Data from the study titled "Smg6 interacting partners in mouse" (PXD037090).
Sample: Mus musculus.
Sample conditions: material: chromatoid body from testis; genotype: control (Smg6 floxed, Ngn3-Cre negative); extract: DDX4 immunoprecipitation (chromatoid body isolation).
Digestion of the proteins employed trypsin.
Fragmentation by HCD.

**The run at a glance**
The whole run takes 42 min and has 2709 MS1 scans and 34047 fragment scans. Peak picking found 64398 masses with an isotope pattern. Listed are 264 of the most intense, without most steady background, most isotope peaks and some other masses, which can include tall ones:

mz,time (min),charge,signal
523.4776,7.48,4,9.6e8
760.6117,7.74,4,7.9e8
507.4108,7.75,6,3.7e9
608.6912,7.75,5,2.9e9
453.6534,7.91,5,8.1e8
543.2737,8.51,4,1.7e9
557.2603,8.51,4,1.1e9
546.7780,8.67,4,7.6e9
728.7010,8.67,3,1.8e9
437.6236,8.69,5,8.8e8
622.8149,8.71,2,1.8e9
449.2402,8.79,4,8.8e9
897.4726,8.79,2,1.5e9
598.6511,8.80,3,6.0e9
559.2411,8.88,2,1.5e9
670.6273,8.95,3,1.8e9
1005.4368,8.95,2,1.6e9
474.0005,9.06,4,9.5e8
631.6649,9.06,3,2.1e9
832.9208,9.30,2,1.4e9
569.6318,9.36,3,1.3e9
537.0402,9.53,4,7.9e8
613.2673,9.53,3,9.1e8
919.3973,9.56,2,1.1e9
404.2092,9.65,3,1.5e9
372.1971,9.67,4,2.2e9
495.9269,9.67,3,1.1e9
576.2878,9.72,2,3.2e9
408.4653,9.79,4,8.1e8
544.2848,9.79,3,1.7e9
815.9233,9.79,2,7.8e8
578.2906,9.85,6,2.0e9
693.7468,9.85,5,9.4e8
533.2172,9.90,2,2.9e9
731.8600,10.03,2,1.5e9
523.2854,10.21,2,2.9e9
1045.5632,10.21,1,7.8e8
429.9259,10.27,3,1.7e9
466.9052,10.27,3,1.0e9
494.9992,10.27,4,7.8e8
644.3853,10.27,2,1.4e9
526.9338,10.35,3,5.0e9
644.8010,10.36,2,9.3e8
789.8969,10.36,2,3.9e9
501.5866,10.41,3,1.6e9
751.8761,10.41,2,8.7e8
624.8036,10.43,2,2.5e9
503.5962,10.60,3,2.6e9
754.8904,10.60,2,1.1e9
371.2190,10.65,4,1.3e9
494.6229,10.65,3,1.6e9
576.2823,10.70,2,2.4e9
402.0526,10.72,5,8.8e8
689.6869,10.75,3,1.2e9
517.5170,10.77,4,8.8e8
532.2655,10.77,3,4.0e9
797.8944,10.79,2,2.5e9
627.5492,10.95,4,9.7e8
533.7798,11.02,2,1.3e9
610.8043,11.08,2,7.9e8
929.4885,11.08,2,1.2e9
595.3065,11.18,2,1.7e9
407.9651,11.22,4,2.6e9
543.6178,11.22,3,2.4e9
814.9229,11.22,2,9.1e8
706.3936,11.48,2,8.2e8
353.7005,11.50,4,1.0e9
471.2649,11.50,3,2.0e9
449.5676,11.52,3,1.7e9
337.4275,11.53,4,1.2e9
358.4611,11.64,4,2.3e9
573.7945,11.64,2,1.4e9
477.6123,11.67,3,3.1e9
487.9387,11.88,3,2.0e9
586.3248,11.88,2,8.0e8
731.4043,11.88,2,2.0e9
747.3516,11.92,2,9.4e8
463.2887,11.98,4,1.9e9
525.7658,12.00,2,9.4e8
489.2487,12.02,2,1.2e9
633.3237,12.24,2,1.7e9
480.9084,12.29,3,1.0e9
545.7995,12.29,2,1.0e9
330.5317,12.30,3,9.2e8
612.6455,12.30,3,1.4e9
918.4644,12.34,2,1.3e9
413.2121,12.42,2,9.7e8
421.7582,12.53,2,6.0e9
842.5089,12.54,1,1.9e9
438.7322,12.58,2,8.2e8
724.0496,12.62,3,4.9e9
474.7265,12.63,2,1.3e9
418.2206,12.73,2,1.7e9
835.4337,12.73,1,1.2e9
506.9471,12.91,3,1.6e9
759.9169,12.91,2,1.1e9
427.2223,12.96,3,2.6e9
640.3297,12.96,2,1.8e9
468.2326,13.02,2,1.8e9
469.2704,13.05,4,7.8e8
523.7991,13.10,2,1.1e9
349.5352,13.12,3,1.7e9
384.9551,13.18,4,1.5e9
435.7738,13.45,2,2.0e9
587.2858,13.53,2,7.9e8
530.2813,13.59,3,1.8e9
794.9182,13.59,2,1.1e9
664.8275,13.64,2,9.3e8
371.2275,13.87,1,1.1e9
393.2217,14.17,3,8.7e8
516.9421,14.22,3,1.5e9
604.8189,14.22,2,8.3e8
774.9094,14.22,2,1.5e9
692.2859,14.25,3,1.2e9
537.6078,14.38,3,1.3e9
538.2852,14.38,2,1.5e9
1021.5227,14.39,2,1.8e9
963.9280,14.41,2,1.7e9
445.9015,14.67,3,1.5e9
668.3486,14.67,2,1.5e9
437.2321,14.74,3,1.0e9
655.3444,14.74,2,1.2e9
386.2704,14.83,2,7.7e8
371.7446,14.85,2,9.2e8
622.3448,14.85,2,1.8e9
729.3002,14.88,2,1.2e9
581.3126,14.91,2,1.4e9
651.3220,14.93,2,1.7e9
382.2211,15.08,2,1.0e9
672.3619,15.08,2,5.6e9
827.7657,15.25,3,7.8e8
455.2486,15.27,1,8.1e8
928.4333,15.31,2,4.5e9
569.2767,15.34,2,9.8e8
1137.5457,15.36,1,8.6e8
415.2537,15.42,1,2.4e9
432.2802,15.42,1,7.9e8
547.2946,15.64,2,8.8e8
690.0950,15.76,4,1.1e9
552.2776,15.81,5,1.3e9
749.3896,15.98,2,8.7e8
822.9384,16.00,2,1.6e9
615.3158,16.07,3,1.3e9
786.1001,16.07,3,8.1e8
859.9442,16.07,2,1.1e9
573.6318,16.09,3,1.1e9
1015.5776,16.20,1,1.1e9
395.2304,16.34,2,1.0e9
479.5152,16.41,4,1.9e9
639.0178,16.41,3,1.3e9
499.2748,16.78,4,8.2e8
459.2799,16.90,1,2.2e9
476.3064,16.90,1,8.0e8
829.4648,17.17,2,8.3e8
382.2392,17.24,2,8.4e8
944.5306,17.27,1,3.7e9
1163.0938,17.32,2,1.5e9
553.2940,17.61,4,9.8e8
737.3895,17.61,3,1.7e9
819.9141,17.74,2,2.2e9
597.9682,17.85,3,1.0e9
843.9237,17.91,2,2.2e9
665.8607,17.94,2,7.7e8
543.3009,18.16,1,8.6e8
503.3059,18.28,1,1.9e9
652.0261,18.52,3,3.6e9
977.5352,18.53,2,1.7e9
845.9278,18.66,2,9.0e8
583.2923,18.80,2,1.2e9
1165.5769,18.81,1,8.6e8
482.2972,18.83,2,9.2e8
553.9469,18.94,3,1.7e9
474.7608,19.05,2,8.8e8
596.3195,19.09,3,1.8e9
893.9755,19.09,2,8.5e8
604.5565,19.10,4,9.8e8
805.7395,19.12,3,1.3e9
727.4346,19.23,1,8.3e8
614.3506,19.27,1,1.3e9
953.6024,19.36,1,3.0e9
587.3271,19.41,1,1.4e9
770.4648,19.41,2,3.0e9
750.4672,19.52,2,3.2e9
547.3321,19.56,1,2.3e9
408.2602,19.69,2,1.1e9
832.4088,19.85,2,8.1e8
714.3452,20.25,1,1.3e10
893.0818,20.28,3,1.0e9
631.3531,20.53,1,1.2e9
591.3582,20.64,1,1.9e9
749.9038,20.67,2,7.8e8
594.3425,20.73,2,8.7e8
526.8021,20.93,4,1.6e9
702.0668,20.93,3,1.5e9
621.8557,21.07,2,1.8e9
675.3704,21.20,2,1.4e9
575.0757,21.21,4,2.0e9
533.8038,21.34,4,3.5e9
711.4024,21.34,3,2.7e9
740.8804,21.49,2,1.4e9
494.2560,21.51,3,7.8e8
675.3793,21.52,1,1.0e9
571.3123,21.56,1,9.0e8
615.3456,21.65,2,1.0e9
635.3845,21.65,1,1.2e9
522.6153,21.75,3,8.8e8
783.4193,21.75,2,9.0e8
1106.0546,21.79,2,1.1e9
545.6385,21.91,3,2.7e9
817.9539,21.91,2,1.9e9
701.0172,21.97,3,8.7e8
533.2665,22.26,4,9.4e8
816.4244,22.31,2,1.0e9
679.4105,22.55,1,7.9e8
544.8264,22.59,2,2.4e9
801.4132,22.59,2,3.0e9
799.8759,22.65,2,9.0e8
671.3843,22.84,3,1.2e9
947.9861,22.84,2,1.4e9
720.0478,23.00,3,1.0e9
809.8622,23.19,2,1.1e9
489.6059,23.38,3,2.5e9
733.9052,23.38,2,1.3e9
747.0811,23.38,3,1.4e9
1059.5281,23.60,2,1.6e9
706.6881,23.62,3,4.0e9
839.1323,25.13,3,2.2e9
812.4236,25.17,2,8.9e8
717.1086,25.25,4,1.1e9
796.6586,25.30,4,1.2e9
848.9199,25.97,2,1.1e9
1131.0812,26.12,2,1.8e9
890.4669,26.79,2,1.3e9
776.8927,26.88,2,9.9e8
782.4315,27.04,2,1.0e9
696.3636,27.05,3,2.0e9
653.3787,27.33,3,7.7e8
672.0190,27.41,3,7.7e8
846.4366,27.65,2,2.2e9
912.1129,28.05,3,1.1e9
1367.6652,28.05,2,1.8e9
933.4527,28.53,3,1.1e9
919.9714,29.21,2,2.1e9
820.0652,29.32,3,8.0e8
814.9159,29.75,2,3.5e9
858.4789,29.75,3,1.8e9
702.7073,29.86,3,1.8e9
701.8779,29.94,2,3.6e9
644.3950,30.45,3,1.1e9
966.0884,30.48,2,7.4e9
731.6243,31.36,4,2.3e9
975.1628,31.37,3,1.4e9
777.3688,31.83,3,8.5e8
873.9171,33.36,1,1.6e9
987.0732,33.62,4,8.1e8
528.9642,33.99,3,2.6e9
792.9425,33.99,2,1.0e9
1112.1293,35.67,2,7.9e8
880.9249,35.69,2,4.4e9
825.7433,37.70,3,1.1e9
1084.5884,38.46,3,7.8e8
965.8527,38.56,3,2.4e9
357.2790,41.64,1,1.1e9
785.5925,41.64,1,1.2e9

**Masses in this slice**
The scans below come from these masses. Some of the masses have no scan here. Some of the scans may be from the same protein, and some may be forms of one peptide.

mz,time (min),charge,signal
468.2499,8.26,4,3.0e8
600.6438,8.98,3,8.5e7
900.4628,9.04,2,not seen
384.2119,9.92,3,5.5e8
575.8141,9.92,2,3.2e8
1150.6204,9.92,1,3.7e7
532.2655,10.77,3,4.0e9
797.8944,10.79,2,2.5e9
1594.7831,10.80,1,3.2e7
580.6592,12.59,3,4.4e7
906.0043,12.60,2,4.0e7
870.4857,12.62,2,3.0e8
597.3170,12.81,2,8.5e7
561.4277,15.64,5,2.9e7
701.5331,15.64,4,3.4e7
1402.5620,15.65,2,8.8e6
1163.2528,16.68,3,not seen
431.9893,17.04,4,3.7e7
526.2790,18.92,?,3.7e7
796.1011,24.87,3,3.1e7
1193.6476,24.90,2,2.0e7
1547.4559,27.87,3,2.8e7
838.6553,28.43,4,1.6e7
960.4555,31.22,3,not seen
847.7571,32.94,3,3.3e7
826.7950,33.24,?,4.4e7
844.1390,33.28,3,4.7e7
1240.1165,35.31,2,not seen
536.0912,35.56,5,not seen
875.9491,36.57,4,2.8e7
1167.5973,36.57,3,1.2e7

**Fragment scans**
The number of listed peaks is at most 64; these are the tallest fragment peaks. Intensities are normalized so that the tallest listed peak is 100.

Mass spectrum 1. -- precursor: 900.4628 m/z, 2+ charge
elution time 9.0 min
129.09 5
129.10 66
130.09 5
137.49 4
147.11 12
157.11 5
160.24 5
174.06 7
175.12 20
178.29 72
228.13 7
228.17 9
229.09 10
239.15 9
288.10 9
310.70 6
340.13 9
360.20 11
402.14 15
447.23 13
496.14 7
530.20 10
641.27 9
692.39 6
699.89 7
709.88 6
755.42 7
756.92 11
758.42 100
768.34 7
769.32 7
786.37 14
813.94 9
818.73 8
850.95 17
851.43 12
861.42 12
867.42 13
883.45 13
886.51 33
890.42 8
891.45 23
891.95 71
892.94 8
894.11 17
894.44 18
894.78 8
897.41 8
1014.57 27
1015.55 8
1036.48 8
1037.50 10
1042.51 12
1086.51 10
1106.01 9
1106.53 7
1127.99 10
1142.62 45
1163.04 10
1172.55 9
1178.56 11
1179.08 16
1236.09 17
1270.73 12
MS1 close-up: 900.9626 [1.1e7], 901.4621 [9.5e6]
Annotated peaks:
- 175.12: y1
- 360.20: y3
- 447.23: y4
- 758.42: y7
- 886.51: y8
- 1014.57: y9
- 1142.62: y10
- 1270.73: y11
- 699.89: y12^2
- 756.92: y13^2
- 813.94: y14^2
- 174.06: b1
- 288.10: b2
- 402.14: b3
- 530.20: b4
- 1042.51: b8
- 157.11: y1-18
- 641.27: b5-17
- 768.34: b6-18
- 769.32: b6-17
- 891.45: prec-18^2
- 891.95: prec-17^2
- 229.09: int(NN)
Match: (+42.01)-MNNQKQQKPTLSGQR
Confidence in the match: high, 99%
Other candidates: none in contention

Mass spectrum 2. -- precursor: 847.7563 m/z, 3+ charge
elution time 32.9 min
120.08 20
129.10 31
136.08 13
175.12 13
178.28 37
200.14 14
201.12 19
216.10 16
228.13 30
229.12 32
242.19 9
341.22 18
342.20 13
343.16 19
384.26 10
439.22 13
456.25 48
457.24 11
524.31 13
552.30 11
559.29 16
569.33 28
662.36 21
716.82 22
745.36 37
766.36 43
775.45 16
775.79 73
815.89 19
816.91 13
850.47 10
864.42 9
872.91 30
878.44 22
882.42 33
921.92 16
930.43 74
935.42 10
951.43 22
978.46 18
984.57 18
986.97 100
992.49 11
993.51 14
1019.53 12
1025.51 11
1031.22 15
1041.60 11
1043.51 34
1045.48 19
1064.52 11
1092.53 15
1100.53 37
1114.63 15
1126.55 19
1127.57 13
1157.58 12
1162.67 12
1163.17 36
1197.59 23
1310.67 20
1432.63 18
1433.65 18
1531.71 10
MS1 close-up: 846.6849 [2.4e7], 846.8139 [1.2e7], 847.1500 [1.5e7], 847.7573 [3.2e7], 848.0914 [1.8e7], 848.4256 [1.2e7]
Annotated peaks:
- 175.12: y1
- 559.29: y5
- 745.36: y7
- 882.42: y8
- 1045.48: y9
- 1432.63: y12
- 716.82: y12^2
- 1531.71: y13
- 766.36: y13^2
- 815.89: y14^2
- 872.91: y15^2
- 930.43: y16^2
- 986.97: y17^2
- 1043.51: y18^2
- 1100.53: y19^2
- 229.12: b2
- 342.20: b3
- 456.25: b4
- 569.33: b5
- 921.92: y16-17^2
- 978.46: y17-17^2
- 439.22: b4-17
- 552.30: b5-17
- 201.12: a2
- 200.14: int(IN-28)
- 228.13: int(IN)
- 341.22: int(INL)
- 343.16: int(DIN)
- 136.08: imm. Y
- 1433.65: y12 isotope
Match: LDINLLDNVVNC(+57.02)LYHGEGAQQR
Confidence in the match: high, 99%
Other candidates: none in contention

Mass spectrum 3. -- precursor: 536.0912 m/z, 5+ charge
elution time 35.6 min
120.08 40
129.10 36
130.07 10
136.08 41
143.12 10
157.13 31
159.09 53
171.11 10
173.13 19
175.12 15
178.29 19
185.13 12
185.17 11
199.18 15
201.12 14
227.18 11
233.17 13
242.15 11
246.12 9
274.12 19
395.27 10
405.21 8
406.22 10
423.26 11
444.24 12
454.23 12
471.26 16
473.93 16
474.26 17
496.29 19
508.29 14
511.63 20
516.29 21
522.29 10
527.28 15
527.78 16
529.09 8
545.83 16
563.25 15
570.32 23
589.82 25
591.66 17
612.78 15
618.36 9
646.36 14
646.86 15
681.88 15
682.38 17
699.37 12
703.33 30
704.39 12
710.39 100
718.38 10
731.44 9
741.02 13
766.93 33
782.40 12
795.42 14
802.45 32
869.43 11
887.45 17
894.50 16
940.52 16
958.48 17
Annotated peaks:
- 175.12: y1
- 618.36: y5
- 731.44: y6
- 894.50: y7
- 516.29: y8^2
- 589.82: y9^2
- 646.36: y10^2
- 681.88: y11^2
- 710.39: y12^2
- 473.93: y12^3
- 766.93: y13^2
- 511.63: y13^3
- 802.45: y14^2
- 471.26: b4
- 570.32: b5
- 699.37: b6
- 887.45: b8
- 454.23: b4-17
- 782.40: b7-18
- 869.43: b8-18
- 143.12: int(LG-28)
- 157.13: int(AL-28)
- 171.11: int(LG)
- 173.13: int(SL-28)
- 185.13: int(AL)
- 201.12: int(SL)
- 242.15: int(ALG)
- 246.12: int(SW-28)
- 274.12: int(SW)
- 444.24: int(DSLK)
- 120.08: imm. F
- 136.08: imm. Y
- 159.09: imm. W
- 474.26: y12^3 isotope
- 646.86: y10^2 isotope
- 682.38: y11^2 isotope
Match: KIDNVETSWALGAIFHYIDSLKR
Confidence in the match: high, 99%
Other candidates: none in contention

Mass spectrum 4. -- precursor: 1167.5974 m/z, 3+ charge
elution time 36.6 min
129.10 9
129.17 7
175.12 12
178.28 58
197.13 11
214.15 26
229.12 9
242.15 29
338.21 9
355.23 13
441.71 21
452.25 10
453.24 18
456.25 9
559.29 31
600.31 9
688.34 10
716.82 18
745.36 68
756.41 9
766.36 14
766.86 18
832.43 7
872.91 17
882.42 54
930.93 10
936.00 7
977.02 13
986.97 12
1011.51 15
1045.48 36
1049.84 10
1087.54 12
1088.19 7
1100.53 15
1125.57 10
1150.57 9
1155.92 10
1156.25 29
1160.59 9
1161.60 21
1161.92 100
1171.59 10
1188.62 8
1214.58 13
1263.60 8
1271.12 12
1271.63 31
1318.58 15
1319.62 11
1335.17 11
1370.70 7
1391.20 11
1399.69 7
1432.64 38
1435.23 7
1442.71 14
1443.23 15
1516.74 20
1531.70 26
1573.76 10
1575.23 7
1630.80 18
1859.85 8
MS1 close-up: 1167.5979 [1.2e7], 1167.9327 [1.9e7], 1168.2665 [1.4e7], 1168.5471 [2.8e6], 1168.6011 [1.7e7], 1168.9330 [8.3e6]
Relative to scan 2, this peptide measures about 959.52 Da heavier. The peaks in common include that scan's y9, y12, y12^2, y13, y13^2, y15^2, y17^2 and y19^2. Shifted by that mass: that scan's b2 to 1188.62 (b10 here).
Annotated peaks:
- 175.12: y1
- 559.29: y5
- 688.34: y6
- 745.36: y7
- 882.42: y8
- 441.71: y8^2
- 1045.48: y9
- 1318.58: y11
- 1432.64: y12
- 716.82: y12^2
- 1531.70: y13
- 766.36: y13^2
- 872.91: y15^2
- 1859.85: y16
- 986.97: y17^2
- 1100.53: y19^2
- 1214.58: y21^2
- 1271.12: y22^2
- 1335.17: y23^2
- 1442.71: y25^2
- 1573.76: y27^2
- 242.15: b2
- 355.23: b3
- 1188.62: b10
- 936.00: b16^2
- 338.21: b3-17
- 452.25: b4-18
- 453.24: b4-17
- 600.31: b5-17
- 1171.59: b10-17
- 756.41: b13-17^2
- 977.02: b17-17^2
- 214.15: a2
- 1161.60: prec-18^3
- 1161.92: prec-17^3
- 229.12: int(LD)
- 456.25: int(LDIN)
- 766.86: y13^2 isotope
- 1271.63: y22^2 isotope
Match: QLLDFSQKLDINLLDNVVNC(+57.02)LYHGEGAQQR
Confidence in the match: fairly high, 90%
Other candidates: none in contention

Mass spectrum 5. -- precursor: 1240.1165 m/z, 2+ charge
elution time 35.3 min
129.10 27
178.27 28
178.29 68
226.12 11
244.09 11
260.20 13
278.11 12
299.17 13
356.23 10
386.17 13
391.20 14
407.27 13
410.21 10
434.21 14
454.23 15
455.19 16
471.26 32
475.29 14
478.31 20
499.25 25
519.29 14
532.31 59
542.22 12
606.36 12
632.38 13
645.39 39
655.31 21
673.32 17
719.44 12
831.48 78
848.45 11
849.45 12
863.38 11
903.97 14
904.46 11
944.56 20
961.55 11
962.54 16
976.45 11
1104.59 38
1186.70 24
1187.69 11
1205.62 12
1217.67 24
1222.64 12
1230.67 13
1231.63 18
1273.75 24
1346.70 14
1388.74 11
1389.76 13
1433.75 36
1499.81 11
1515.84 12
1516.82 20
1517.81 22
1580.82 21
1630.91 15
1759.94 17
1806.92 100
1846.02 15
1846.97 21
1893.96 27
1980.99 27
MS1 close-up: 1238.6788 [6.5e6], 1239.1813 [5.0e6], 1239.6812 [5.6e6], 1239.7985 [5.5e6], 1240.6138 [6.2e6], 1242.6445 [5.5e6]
Annotated peaks:
- 260.20: y2
- 475.29: y4
- 532.31: y5
- 645.39: y6
- 831.48: y7
- 944.56: y8
- 1104.59: y9
- 1217.67: y10
- 1346.70: y11
- 1433.75: y12
- 1580.82: y13
- 1806.92: y15
- 903.97: y15^2
- 1893.96: y16
- 1980.99: y17
- 386.17: b5
- 499.25: b6
- 673.32: b8
- 129.10: y1-18
- 655.31: b8-18
- 471.26: a6
- 244.09: int(EGG)
Match: AAEGGLSSPEFSELC(+57.02)IWLGSQIK
Confidence in the match: high, 99%
Other candidates: none in contention

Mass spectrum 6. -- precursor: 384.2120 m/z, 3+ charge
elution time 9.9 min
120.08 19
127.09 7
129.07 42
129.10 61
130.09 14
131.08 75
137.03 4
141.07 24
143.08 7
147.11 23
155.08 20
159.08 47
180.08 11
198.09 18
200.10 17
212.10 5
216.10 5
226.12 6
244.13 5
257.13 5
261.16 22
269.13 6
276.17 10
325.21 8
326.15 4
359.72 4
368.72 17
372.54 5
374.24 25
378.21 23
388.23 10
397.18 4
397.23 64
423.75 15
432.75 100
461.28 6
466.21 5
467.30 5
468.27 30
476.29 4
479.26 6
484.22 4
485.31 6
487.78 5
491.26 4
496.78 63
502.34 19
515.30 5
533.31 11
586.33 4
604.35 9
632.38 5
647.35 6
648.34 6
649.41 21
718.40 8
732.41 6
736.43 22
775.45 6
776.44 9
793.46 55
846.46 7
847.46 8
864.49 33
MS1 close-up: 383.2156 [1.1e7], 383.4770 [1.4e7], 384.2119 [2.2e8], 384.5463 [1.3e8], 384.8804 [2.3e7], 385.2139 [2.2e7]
Annotated peaks:
- 147.11: y1
- 261.16: y2
- 131.08: y2^2
- 374.24: y3
- 502.34: y4
- 649.41: y5
- 325.21: y5^2
- 736.43: y6
- 368.72: y6^2
- 793.46: y7
- 397.23: y7^2
- 864.49: y8
- 432.75: y8^2
- 468.27: y9^2
- 496.78: y10^2
- 159.08: b2
- 216.10: b3
- 129.10: y1-18
- 130.09: y1-17
- 244.13: y2-17
- 485.31: y4-17
- 632.38: y5-17
- 359.72: y6-18^2
- 775.45: y7-18
- 776.44: y7-17
- 388.23: y7-18^2
- 423.75: y8-18^2
- 487.78: y10-18^2
- 141.07: b2-18
- 198.09: b3-18
- 269.13: b4-18
- 397.18: b6-18
- 484.22: b7-18
- 378.21: prec-18^3
- 129.07: int(GA)
- 143.08: int(AA)
- 200.10: int(GAA)
- 257.13: int(GAAG)
- 276.17: int(FK)
- 476.29: int(SFKL)
- 120.08: imm. F
Match: GTGAAGSFKLNK
Confidence in the match: high, 99%
Other candidates: none in contention

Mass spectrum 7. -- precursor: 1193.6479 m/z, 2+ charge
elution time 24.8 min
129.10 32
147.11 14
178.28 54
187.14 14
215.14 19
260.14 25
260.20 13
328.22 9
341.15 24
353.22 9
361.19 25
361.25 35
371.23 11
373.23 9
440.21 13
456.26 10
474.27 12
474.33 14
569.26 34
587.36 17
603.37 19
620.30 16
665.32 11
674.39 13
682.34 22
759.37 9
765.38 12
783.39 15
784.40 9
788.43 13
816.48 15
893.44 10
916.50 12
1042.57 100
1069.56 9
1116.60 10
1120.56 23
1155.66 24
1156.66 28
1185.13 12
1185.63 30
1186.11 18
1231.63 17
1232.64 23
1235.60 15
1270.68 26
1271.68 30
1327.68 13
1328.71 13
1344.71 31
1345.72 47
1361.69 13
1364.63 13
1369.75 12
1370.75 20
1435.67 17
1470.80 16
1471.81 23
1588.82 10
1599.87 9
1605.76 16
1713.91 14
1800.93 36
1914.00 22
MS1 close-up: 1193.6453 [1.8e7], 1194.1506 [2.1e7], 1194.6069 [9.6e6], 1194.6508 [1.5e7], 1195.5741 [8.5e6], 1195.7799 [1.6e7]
Annotated peaks:
- 147.11: y1
- 260.20: y2
- 361.25: y3
- 474.33: y4
- 603.37: y5
- 816.48: y7
- 1042.57: y9
- 1155.66: y10
- 1270.68: y11
- 1369.75: y12
- 1470.80: y13
- 260.14: b2
- 361.19: b3
- 474.27: b4
- 587.36: b5
- 674.39: b6
- 788.43: b7
- 916.50: b8
- 1116.60: b10
- 1231.63: b11
- 1344.71: b12
- 129.10: y1-18
- 456.26: b4-18
- 1327.68: b12-17
- 1185.13: prec-17^2
- 328.22: int(TIL)
- 341.15: int(PEN)
- 440.21: int(PENV)
- 569.26: int(PENVE)
- 682.34: int(PENVEI)
- 1156.66: y10 isotope
- 1185.63: prec-17^2 isotope
- 1232.64: b11 isotope
- 1271.68: y11 isotope
- 1345.72: b12 isotope
- 1370.75: y12 isotope
- 1471.81: y13 isotope
Match: MKTILSNQTVDIPENVEITLK
Confidence in the match: high, 99%
Other candidates: none in contention

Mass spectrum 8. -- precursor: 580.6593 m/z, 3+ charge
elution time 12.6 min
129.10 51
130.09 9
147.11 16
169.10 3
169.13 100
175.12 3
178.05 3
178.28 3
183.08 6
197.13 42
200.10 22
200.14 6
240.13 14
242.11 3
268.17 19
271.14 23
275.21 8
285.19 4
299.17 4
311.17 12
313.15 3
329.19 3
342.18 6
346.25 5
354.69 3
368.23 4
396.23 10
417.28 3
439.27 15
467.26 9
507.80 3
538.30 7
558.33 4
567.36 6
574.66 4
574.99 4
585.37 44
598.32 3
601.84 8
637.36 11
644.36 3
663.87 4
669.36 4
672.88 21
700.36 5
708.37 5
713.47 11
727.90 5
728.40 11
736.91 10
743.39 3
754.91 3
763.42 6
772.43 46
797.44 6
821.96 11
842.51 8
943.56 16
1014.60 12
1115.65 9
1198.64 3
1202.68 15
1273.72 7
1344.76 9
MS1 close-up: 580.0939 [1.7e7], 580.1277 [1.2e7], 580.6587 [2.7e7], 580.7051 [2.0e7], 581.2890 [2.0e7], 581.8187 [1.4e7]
Annotated peaks:
- 147.11: y1
- 275.21: y2
- 346.25: y3
- 417.28: y4
- 585.37: y6
- 713.47: y7
- 842.51: y8
- 943.56: y9
- 1014.60: y10
- 507.80: y10^2
- 1115.65: y11
- 558.33: y11^2
- 1202.68: y12
- 601.84: y12^2
- 1273.72: y13
- 637.36: y13^2
- 1344.76: y14
- 672.88: y14^2
- 736.91: y15^2
- 772.43: y16^2
- 821.96: y17^2
- 197.13: b2
- 268.17: b3
- 396.23: b4
- 467.26: b5
- 538.30: b6
- 797.44: b17^2
- 129.10: y1-18
- 130.09: y1-17
- 663.87: y14-18^2
- 727.90: y15-18^2
- 728.40: y15-17^2
- 763.42: y16-18^2
- 708.37: b8-18
- 169.13: a2
- 368.23: a4
- 439.27: a5
- 574.66: prec-18^3
- 574.99: prec-17^3
- 169.10: int(PA)
- 200.10: int(AQ)
- 200.14: int(AK)
- 240.13: int(PAA)
- 271.14: int(AQA)
- 299.17: int(VAQ)
- 311.17: int(PAAA)
- 342.18: int(AQAA)
Match: PVAQAASTATEKPAAAKK
Confidence in the match: high, 99%
Other candidates: none in contention

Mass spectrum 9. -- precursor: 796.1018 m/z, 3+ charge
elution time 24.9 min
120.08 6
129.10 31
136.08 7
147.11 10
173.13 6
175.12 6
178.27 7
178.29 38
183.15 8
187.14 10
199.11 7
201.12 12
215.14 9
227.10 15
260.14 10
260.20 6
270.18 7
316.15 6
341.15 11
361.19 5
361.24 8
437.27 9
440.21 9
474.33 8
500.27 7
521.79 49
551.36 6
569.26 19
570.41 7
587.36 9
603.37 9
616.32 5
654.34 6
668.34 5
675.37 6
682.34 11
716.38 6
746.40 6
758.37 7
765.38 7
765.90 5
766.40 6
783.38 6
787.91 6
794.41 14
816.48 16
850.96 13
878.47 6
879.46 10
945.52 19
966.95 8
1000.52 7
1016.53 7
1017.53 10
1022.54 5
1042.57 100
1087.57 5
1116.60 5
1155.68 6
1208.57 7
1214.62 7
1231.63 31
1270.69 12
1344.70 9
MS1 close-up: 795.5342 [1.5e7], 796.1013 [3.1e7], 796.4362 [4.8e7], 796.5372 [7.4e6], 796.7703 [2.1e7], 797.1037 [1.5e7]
The same neutral mass as scan 7, at another charge and at about the same time. Recurring here: that scan's y2, y3, y4, y5, y7, y9, y10 and y11.
Annotated peaks:
- 147.11: y1
- 260.20: y2
- 361.24: y3
- 474.33: y4
- 603.37: y5
- 816.48: y7
- 945.52: y8
- 1042.57: y9
- 521.79: y9^2
- 1155.68: y10
- 1270.69: y11
- 260.14: b2
- 361.19: b3
- 587.36: b5
- 1017.53: b9
- 1116.60: b10
- 1231.63: b11
- 616.32: b11^2
- 1344.70: b12
- 129.10: y1-18
- 1000.52: b9-17
- 500.27: b9-18^2
- 1214.62: b11-17
- 173.13: int(LS-28)
- 187.14: int(TI-28)
- 199.11: int(PE-28)
- 201.12: int(LS)
- 215.14: int(TI)
- 227.10: int(PE)
- 341.15: int(PEN)
- 440.21: int(PENV)
- 569.26: int(PENVE)
- 682.34: int(PENVEI)
Match: MKTILSNQTVDIPENVEITLK
Confidence in the match: high, 99%
Other candidates: none in contention

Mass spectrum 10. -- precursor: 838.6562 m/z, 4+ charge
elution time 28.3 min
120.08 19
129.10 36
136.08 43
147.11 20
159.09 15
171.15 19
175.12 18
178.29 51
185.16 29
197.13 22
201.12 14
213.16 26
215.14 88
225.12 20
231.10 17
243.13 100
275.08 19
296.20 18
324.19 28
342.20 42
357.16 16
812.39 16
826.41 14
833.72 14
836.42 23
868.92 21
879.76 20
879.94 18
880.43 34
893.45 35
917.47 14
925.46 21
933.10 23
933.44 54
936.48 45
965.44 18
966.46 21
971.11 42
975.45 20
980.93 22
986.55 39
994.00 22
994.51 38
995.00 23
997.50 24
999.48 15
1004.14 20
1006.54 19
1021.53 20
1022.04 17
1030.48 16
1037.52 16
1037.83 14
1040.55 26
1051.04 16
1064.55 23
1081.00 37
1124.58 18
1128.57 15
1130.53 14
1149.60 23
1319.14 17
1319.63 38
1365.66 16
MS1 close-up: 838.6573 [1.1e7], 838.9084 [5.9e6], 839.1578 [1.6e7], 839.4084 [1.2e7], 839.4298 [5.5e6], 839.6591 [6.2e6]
Annotated peaks:
- 147.11: y1
- 893.45: y7
- 1006.54: y8
- 812.39: y14^2
- 868.92: y15^2
- 925.46: y16^2
- 994.00: y17^2
- 826.41: y21^3
- 1319.14: y22^2
- 879.76: y22^3
- 933.10: y23^3
- 971.11: y24^3
- 1004.14: y25^3
- 243.13: b2
- 342.20: b3
- 129.10: y1-18
- 225.12: b2-18
- 324.19: b3-18
- 215.14: a2
- 120.08: imm. F
- 933.44: y23^3 isotope
Match: ELVVNC(+57.02)C(+57.02)TEFIHLISSEANEIC(+57.02)NKSEKK
Confidence in the match: fairly high, 90%
Other candidates: none in contention

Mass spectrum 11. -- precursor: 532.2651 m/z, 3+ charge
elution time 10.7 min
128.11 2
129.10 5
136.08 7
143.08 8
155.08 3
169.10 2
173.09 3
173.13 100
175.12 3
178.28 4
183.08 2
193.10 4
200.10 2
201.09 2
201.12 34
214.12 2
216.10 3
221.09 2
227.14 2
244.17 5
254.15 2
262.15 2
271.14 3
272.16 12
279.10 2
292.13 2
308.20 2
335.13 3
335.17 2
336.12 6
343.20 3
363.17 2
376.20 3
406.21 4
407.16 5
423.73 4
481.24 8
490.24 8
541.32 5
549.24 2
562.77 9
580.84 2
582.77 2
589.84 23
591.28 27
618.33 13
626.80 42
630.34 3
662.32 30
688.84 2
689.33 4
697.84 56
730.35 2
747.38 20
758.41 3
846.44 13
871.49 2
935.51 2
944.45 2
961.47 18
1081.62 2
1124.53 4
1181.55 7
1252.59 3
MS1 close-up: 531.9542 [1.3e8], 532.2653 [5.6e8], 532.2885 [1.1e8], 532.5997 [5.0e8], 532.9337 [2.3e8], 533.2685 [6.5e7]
Annotated peaks:
- 175.12: y1
- 262.15: y2
- 376.20: y3
- 490.24: y4
- 618.33: y5
- 747.38: y6
- 846.44: y7
- 423.73: y7^2
- 961.47: y8
- 481.24: y8^2
- 1124.53: y9
- 562.77: y9^2
- 1181.55: y10
- 591.28: y10^2
- 1252.59: y11
- 626.80: y11^2
- 662.32: y12^2
- 697.84: y13^2
- 201.12: b2
- 272.16: b3
- 343.20: b4
- 730.35: y6-17
- 944.45: y8-17
- 582.77: y10-17^2
- 688.84: y13-18^2
- 689.33: y13-17^2
- 254.15: b3-18
- 173.13: a2
- 244.17: a3
- 143.08: int(AA)
- 193.10: int(GY-28)
- 200.10: int(AAG)
- 214.12: int(AAA)
- 221.09: int(GY)
- 271.14: int(AAAG)
- 279.10: int(YD)
- 292.13: int(AGY)
- 336.12: int(GYD)
- 363.17: int(AAGY)
- 407.16: int(AGYD)
- 136.08: imm. Y
Match: SLAAAGYDVEKNNSR
Confidence in the match: high, 99%
Other candidates: none in contention
Apparently also in the isolation window: EATNPPIIQEEKPK/3 at m/z 531.95, with b2 201.09, y5 630.34, y6 758.41, y7 871.49, y9 1081.62

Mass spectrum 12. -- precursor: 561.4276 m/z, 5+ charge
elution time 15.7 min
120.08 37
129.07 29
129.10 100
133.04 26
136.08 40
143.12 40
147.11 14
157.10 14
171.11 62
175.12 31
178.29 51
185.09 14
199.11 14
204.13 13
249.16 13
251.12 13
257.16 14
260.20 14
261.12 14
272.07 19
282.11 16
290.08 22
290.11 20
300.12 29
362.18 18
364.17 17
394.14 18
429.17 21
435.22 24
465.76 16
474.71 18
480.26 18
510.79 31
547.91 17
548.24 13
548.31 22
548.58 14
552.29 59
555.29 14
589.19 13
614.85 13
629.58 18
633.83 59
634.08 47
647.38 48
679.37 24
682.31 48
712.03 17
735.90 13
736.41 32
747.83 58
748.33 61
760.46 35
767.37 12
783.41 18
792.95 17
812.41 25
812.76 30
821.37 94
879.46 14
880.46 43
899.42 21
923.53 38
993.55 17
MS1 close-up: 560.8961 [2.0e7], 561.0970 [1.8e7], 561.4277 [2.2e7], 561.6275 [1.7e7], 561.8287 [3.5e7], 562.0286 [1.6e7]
Annotated peaks:
- 147.11: y1
- 204.13: y2
- 364.17: y3
- 682.31: y11^2
- 747.83: y12^2
- 821.37: y13^2
- 547.91: y13^3
- 899.42: y15^2
- 290.08: b2
- 589.19: b5
- 129.10: y1-18
- 272.07: b2-18
- 282.11: int(PSD-18)
- 300.12: int(PSD)
- 429.17: int(PSDE)
- 120.08: imm. F
- 133.04: imm. C(cam)
- 136.08: imm. Y
- 748.33: y12^2 isotope
Match: EC(+57.02)PSDEC(+57.02)GAGVFMGSHFDRHYC(+57.02)GK
Confidence in the match: fairly high, 90%
Other candidates: none in contention

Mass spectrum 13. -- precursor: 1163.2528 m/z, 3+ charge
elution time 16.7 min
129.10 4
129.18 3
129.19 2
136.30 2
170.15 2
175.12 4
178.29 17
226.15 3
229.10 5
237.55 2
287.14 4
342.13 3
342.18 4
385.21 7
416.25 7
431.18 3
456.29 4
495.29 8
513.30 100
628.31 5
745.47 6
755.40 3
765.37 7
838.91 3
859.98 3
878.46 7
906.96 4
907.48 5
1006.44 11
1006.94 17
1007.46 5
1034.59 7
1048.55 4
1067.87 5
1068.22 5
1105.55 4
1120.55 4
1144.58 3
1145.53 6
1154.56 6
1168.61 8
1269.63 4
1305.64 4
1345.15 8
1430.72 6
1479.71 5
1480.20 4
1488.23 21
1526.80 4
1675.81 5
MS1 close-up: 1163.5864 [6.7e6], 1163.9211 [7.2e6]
Annotated peaks:
- 416.25: y4
- 513.30: y5
- 1007.46: y9
- 1675.81: y16
- 1305.64: y24^2
- 287.14: b3
- 628.31: b6
- 765.37: b7
- 878.46: b8
- 1269.63: b11
- 906.96: b16^2
- 1105.55: b20^2
- 1430.72: b26^2
- 1488.23: b27^2
- 129.10: y1-18
- 495.29: y5-18
- 1479.71: b27-17^2
- 226.15: int(KP)
- 229.10: int(PM)
- 342.18: int(PMI)
Match: TGQPMIHIYLDKETGKPKGDATVSYEDPPTAK
Confidence in the match: fairly high, 90%
Other candidates: none in contention

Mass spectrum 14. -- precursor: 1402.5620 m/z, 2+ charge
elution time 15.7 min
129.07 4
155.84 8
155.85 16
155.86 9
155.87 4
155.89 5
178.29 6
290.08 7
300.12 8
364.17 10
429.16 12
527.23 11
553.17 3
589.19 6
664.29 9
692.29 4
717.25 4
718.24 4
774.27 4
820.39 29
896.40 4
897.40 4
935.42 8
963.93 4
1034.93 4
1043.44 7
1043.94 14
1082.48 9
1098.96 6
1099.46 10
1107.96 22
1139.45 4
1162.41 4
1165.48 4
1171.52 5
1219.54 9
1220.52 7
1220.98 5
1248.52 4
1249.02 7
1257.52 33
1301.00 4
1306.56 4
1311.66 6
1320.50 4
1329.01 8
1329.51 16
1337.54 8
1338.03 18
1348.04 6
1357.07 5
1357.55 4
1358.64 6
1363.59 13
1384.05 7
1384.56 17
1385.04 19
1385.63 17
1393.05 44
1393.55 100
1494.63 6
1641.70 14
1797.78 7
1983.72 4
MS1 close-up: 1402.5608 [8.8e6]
Annotated peaks:
- 364.17: y3
- 527.23: y4
- 664.29: y5
- 820.39: y6
- 935.42: y7
- 1082.48: y8
- 1219.54: y9
- 1306.56: y10
- 1363.59: y11
- 1494.63: y12
- 1641.70: y13
- 1797.78: y15
- 1043.44: y18^2
- 1107.96: y19^2
- 1165.48: y20^2
- 1257.52: y22^2
- 1337.54: y23^2
- 290.08: b2
- 589.19: b5
- 1162.41: b11
- 1983.72: b18
- 1329.01: b23^2
- 1034.93: y18-17^2
- 1098.96: y19-18^2
- 1099.46: y19-17^2
- 1248.52: y22-18^2
- 1249.02: y22-17^2
- 1320.50: b23-17^2
- 1393.05: prec-18^2
- 1393.55: prec-17^2
- 129.07: int(GA)
- 300.12: int(PSD)
- 429.16: int(PSDE)
- 1043.94: y18^2 isotope
- 1329.51: b23^2 isotope
Match: EC(+57.02)PSDEC(+57.02)GAGVFMGSHFDRHYC(+57.02)GK picked at isotope +1
Confidence in the match: high, 99%
Other candidates: none in contention

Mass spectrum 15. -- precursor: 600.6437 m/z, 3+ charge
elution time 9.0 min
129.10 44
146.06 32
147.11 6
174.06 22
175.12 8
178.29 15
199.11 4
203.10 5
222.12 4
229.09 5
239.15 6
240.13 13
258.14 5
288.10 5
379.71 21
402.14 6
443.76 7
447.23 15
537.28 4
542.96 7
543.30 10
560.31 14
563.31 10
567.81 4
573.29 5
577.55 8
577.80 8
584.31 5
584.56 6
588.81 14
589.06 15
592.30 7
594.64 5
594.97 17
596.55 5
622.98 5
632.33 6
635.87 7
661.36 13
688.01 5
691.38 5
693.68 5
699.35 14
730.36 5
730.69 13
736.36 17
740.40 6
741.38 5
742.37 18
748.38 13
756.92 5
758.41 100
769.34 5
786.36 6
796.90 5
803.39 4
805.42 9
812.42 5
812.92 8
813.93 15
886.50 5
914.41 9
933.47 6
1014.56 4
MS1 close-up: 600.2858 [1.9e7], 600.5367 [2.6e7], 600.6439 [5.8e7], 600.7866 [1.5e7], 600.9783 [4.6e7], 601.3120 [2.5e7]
Same neutral mass as scan 1, in a different charge state and at about the same time. Shared peaks include that scan's b3, y1, y4, y7, y8, y9, y13^2 and y14^2.
Annotated peaks:
- 175.12: y1
- 447.23: y4
- 560.31: y5
- 661.36: y6
- 758.41: y7
- 379.71: y7^2
- 886.50: y8
- 443.76: y8^2
- 1014.56: y9
- 635.87: y11^2
- 756.92: y13^2
- 813.93: y14^2
- 542.96: y14^3
- 174.06: b1
- 288.10: b2
- 402.14: b3
- 786.36: b6
- 914.41: b7
- 543.30: y5-17
- 740.40: y7-18
- 741.38: y7-17
- 563.31: y10-17^2
- 691.38: y12-17^2
- 805.42: y14-17^2
- 146.06: a1
- 594.64: prec-18^3
- 594.97: prec-17^3
- 199.11: int(PT)
- 229.09: int(NN)
- 240.13: int(LSG-18)
- 258.14: int(LSG)
- 584.31: int(PTLSGQ)
Match: (+42.01)-MNNQKQQKPTLSGQR
Confidence in the match: high, 99%
Other candidates: none in contention

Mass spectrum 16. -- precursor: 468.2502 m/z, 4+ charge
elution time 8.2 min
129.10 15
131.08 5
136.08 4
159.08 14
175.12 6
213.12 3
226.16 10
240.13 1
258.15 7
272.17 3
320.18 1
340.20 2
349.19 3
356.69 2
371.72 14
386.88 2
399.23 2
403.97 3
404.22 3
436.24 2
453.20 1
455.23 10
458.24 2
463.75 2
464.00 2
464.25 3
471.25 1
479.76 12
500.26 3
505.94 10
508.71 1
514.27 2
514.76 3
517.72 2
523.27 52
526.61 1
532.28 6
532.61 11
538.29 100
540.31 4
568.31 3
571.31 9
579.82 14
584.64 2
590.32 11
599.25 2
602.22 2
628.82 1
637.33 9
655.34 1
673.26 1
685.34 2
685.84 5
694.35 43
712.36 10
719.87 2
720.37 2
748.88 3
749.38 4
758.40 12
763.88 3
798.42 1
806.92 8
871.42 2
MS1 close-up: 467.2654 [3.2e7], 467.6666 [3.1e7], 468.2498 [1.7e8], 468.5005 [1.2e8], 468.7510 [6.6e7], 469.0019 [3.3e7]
Annotated peaks: none
Match: unknown

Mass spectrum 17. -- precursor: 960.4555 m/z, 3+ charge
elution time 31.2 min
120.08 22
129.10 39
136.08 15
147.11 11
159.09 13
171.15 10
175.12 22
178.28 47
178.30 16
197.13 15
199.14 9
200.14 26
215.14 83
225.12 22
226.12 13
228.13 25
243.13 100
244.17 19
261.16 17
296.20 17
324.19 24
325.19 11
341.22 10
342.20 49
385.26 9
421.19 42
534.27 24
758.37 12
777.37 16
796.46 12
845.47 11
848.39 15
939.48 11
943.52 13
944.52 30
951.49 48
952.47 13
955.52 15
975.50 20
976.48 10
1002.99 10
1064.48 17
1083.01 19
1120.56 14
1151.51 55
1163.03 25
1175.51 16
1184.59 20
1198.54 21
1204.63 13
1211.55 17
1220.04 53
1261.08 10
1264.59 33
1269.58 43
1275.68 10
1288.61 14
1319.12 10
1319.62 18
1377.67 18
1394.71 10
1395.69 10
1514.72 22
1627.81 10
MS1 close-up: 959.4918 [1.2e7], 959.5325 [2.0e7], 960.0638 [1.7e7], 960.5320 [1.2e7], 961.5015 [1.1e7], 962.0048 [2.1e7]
Against scan 10, this peptide measures about 472.25 Da lighter. Recurring here: scan 10's b2, b3 and y1. Moved by the same mass, divided by the ion's charge: scan 10's y7 to 421.19 (y3 here), y22^2 to 1083.01 (y18^2 here).
Annotated peaks:
- 147.11: y1
- 261.16: y2
- 421.19: y3
- 534.27: y4
- 777.37: y6
- 848.39: y7
- 1064.48: y9
- 1151.51: y10
- 1264.59: y11
- 1377.67: y12
- 1514.72: y13
- 1627.81: y14
- 952.47: y16^2
- 1002.99: y17^2
- 1083.01: y18^2
- 1163.03: y19^2
- 1220.04: y20^2
- 1269.58: y21^2
- 1319.12: y22^2
- 243.13: b2
- 342.20: b3
- 129.10: y1-18
- 1261.08: y21-17^2
- 225.12: b2-18
- 324.19: b3-18
- 215.14: a2
- 171.15: int(VV-28)
- 199.14: int(VV)
- 120.08: imm. F
- 1319.62: y22^2 isotope
Match: ELVVNC(+57.02)C(+57.02)TEFIHLISSEANEIC(+57.02)NK
Confidence in the match: fairly high, 90%
Other candidates: none in contention

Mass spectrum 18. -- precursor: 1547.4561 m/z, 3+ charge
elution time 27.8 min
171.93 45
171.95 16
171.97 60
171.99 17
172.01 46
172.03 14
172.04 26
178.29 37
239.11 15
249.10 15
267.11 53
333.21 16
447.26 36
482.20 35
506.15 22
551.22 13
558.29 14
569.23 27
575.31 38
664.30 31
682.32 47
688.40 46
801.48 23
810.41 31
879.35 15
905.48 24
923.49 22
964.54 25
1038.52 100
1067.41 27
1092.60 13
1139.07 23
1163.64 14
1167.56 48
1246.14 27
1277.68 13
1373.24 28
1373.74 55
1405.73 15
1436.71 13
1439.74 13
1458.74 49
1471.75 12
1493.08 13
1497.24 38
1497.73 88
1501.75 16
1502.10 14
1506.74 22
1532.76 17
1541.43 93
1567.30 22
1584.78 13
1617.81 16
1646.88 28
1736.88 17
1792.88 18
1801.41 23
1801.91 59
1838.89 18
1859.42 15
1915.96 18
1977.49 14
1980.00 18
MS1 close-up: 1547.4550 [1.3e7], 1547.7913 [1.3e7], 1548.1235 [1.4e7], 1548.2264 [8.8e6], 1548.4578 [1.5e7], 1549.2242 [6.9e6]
Annotated peaks:
- 333.21: y3
- 447.26: y4
- 575.31: y5
- 688.40: y6
- 801.48: y7
- 964.54: y8
- 1092.60: y9
- 1163.64: y10
- 1277.68: y11
- 1405.73: y12
- 1646.88: y14
- 1373.24: y24^2
- 1567.30: y28^2
- 1801.41: y32^2
- 267.11: b2
- 482.20: b5
- 569.23: b6
- 682.32: b7
- 810.41: b8
- 923.49: b9
- 1038.52: b10
- 1167.56: b11
- 1506.74: b14
- 1139.07: b21^2
- 1246.14: b23^2
- 1439.74: b27^2
- 1497.24: b28^2
- 1617.81: b30^2
- 558.29: y5-17
- 249.10: b2-18
- 551.22: b6-18
- 664.30: b7-18
- 905.48: b9-18
- 239.11: a2
- 1373.74: y24^2 isotope
- 1497.73: b28^2 isotope
- 1801.91: y32^2 isotope
Match: HESGASIKIDEPLEGSEDRIITITGTQDQIQNAQYLLQNSVK picked at isotope +1
Confidence in the match: fairly high, 90%
Other candidates: none in contention

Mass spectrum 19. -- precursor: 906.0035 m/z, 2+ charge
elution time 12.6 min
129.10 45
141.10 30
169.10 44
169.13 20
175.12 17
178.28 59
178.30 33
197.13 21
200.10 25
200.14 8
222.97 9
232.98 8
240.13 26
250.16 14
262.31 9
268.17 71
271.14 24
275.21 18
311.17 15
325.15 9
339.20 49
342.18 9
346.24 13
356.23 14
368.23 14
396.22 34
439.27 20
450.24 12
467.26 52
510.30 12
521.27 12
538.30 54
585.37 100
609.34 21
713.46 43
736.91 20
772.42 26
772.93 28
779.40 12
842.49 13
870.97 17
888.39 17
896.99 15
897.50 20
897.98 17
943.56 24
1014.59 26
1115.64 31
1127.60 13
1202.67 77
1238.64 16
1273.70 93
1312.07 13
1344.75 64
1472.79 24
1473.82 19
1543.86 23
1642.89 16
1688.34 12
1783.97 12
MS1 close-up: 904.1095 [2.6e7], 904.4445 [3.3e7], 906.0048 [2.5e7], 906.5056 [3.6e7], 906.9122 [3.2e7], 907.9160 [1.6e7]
Compared with scan 8, this peptide measures about 71.04 Da heavier. The two peak together, so the shorter may have broken off the longer in the ion source. The peaks in common include that scan's y9, y10, y11, y12, y13, y14, y15^2 and y16^2. Moved by the same mass: that scan's b2 to 268.17 (b3 here), b3 to 339.20 (b4 here), b4 to 467.26 (b5 here), b5 to 538.30 (b6 here), b6 to 609.34 (b7 here).
Annotated peaks:
- 275.21: y2
- 346.24: y3
- 585.37: y6
- 713.46: y7
- 943.56: y9
- 1014.59: y10
- 1115.64: y11
- 1202.67: y12
- 1273.70: y13
- 1344.75: y14
- 736.91: y15^2
- 1543.86: y16
- 772.42: y16^2
- 169.10: b2
- 268.17: b3
- 339.20: b4
- 467.26: b5
- 538.30: b6
- 609.34: b7
- 129.10: y1-18
- 250.16: b3-18
- 521.27: b6-17
- 779.40: b9-18
- 141.10: a2
- 169.13: int(PV-28)
- 197.13: int(PV)
- 200.10: int(AQ)
- 240.13: int(PAA)
- 271.14: int(AQA)
- 311.17: int(PAAA)
- 342.18: int(AQAA)
- 368.23: int(KPAA)
- 396.22: int(PVAQ)
- 772.93: y16^2 isotope
Match: APVAQAASTATEKPAAAKK
Confidence in the match: high, 99%
Other candidates: none in contention

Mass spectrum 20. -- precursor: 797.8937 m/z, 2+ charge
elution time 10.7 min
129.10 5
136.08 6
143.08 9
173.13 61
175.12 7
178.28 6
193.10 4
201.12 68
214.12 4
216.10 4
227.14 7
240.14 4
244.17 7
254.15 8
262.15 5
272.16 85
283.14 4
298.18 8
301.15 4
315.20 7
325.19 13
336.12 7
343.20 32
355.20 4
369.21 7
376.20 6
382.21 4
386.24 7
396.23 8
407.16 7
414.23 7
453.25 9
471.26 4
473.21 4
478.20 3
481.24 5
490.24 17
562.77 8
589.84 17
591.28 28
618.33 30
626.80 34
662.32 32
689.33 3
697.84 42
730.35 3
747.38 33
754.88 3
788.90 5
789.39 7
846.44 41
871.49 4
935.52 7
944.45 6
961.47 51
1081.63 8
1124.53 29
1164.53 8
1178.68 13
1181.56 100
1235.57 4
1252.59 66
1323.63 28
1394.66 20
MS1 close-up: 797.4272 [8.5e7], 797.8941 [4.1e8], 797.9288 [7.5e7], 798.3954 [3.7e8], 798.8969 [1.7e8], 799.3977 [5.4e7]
The same neutral mass as scan 11, in a different charge state and at about the same time. Shared peaks include that scan's y9, y9^2, y10, y10^2, y11, y11^2, y12^2 and y13^2.
Annotated peaks:
- 175.12: y1
- 262.15: y2
- 376.20: y3
- 490.24: y4
- 618.33: y5
- 747.38: y6
- 846.44: y7
- 961.47: y8
- 481.24: y8^2
- 1124.53: y9
- 562.77: y9^2
- 1181.56: y10
- 591.28: y10^2
- 1252.59: y11
- 626.80: y11^2
- 1323.63: y12
- 662.32: y12^2
- 1394.66: y13
- 697.84: y13^2
- 201.12: b2
- 272.16: b3
- 343.20: b4
- 414.23: b5
- 471.26: b6
- 473.21: y4-17
- 730.35: y6-17
- 944.45: y8-17
- 1164.53: y10-17
- 1235.57: y11-17
- 689.33: y13-17^2
- 254.15: b3-18
- 325.19: b4-18
- 396.23: b5-18
- 453.25: b6-18
- 173.13: a2
- 244.17: a3
- 315.20: a4
- 386.24: a5
- 788.90: prec-18^2
- 143.08: int(AA)
- 214.12: int(AAA)
- 336.12: int(GYD)
- 407.16: int(AGYD)
- 136.08: imm. Y
- 789.39: prec-18^2 isotope
Match: SLAAAGYDVEKNNSR
Confidence in the match: high, 99%
Other candidates: none in contention

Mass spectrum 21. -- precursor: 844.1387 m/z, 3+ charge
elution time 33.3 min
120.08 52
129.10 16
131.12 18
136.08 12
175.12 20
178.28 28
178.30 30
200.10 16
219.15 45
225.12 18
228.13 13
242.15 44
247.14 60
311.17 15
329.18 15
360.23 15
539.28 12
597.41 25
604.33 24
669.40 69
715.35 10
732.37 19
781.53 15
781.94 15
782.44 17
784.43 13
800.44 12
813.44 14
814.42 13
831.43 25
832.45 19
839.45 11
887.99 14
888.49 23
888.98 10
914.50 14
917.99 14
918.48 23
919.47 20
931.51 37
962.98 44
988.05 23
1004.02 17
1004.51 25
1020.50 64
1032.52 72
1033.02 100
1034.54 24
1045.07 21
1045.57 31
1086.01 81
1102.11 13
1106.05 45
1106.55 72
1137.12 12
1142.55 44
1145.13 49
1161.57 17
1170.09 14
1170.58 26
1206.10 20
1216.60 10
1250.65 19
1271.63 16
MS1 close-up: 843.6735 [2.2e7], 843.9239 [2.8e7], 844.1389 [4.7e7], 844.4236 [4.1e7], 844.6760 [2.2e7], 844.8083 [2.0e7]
Annotated peaks:
- 175.12: y1
- 784.43: y7
- 1250.65: y11
- 887.99: y16^2
- 988.05: y18^2
- 1045.07: y19^2
- 1145.13: y21^2
- 242.15: b2
- 329.18: b3
- 813.44: b8
- 931.51: b17^2
- 225.12: b2-17
- 311.17: b3-18
- 539.28: b5-17
- 888.49: y16^2 isotope
- 1045.57: y19^2 isotope
Match: IQSLNLSGLQLLSEHLDPNLLGR
Confidence in the match: high, 99%
Other candidates: none in contention

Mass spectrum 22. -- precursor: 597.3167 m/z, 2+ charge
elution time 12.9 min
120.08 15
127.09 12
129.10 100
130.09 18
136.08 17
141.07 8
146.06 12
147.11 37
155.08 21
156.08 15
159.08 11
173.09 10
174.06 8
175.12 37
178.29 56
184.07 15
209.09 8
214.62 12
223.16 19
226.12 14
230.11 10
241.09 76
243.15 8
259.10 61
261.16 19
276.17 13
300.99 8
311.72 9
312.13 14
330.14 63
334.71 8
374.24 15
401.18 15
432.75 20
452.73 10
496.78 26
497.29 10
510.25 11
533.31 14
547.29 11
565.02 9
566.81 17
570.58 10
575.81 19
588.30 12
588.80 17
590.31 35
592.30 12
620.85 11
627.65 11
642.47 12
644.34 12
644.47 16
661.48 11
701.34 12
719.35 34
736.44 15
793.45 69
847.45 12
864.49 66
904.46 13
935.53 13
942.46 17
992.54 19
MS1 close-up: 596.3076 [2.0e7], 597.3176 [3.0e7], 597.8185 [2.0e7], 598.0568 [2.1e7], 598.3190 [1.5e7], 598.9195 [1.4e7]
Against scan 6, the neutral mass is about 43.00 Da heavier. Shared peaks include scan 6's y1, y2, y3, y6, y7, y8, y8^2 and y10^2. Shifted by that mass: scan 6's b3 to 259.10.
Annotated peaks:
- 147.11: y1
- 261.16: y2
- 374.24: y3
- 736.44: y6
- 793.45: y7
- 864.49: y8
- 432.75: y8^2
- 935.53: y9
- 992.54: y10
- 496.78: y10^2
- 259.10: b3
- 330.14: b4
- 401.18: b5
- 129.10: y1-18
- 130.09: y1-17
- 243.15: y2-18
- 184.07: b2-18
- 241.09: b3-18
- 312.13: b4-18
- 588.30: prec-18^2
- 588.80: prec-17^2
- 141.07: int(TG-18)
- 159.08: int(TG)
- 230.11: int(TGA)
- 276.17: int(FK)
- 120.08: imm. F
Match: (+43.01)-GTGAAGSFKLNK
Confidence in the match: fairly high, 90%
Other candidates: none in contention

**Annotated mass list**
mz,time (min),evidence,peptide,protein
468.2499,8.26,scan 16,unknown,-
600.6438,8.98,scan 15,(+42.01)-MNNQKQQKPTLSGQR,Bzw1
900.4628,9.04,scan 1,(+42.01)-MNNQKQQKPTLSGQR,Bzw1
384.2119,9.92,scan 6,GTGAAGSFKLNK,H1-1
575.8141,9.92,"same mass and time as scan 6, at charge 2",GTGAAGSFKLNK,H1-1
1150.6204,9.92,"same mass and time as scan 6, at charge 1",GTGAAGSFKLNK,H1-1
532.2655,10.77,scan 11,SLAAAGYDVEKNNSR,H1-1
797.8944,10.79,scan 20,SLAAAGYDVEKNNSR,H1-1
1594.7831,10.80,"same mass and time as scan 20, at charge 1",SLAAAGYDVEKNNSR,H1-1
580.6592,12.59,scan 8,PVAQAASTATEKPAAAKK,H1-1
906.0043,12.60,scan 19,APVAQAASTATEKPAAAKK,H1-1
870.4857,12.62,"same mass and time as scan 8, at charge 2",PVAQAASTATEKPAAAKK,H1-1
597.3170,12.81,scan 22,(+43.01)-GTGAAGSFKLNK,H1-1
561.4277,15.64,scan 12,EC(+57.02)PSDEC(+57.02)GAGVFMGSHFDRHYC(+57.02)GK,Rps27a
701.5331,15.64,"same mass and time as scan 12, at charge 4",EC(+57.02)PSDEC(+57.02)GAGVFMGSHFDRHYC(+57.02)GK,Rps27a
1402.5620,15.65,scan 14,EC(+57.02)PSDEC(+57.02)GAGVFMGSHFDRHYC(+57.02)GK picked at isotope +1,Rps27a
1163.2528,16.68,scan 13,TGQPMIHIYLDKETGKPKGDATVSYEDPPTAK,Ewsr1
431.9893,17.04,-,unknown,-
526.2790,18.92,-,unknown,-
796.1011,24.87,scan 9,MKTILSNQTVDIPENVEITLK,Rpl9
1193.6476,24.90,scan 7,MKTILSNQTVDIPENVEITLK,Rpl9
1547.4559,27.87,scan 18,HESGASIKIDEPLEGSEDRIITITGTQDQIQNAQYLLQNSVK picked at isotope +1,-
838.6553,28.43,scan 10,ELVVNC(+57.02)C(+57.02)TEFIHLISSEANEIC(+57.02)NKSEKK,Dr1
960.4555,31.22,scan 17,ELVVNC(+57.02)C(+57.02)TEFIHLISSEANEIC(+57.02)NK,Dr1
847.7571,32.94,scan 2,LDINLLDNVVNC(+57.02)LYHGEGAQQR,Xpo1
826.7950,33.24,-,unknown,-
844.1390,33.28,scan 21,IQSLNLSGLQLLSEHLDPNLLGR,LRWD1
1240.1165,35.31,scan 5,AAEGGLSSPEFSELC(+57.02)IWLGSQIK,Fam98b
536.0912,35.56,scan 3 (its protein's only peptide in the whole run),KIDNVETSWALGAIFHYIDSLKR,Entpd6 (rests on one peptide)
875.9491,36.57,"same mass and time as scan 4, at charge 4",QLLDFSQKLDINLLDNVVNC(+57.02)LYHGEGAQQR,Xpo1
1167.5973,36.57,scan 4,QLLDFSQKLDINLLDNVVNC(+57.02)LYHGEGAQQR,Xpo1

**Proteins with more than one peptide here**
- Scans 2 and 4: 2 peptides of Exportin-1 (Xpo1, Q6P5F9). These scans cover residues 15-44 of its 1071 residues.
- Scans 6, 8, 11, 19, 20 and 22: 4 peptides of Histone H1.1 (H1-1, P43275). These scans cover residues 5-23, 67-81 and 100-111 of its 213 residues.
- Scans 10 and 17: 2 peptides of Protein Dr1 (Dr1, Q91WV0). These scans cover residues 37-64 of its 176 residues.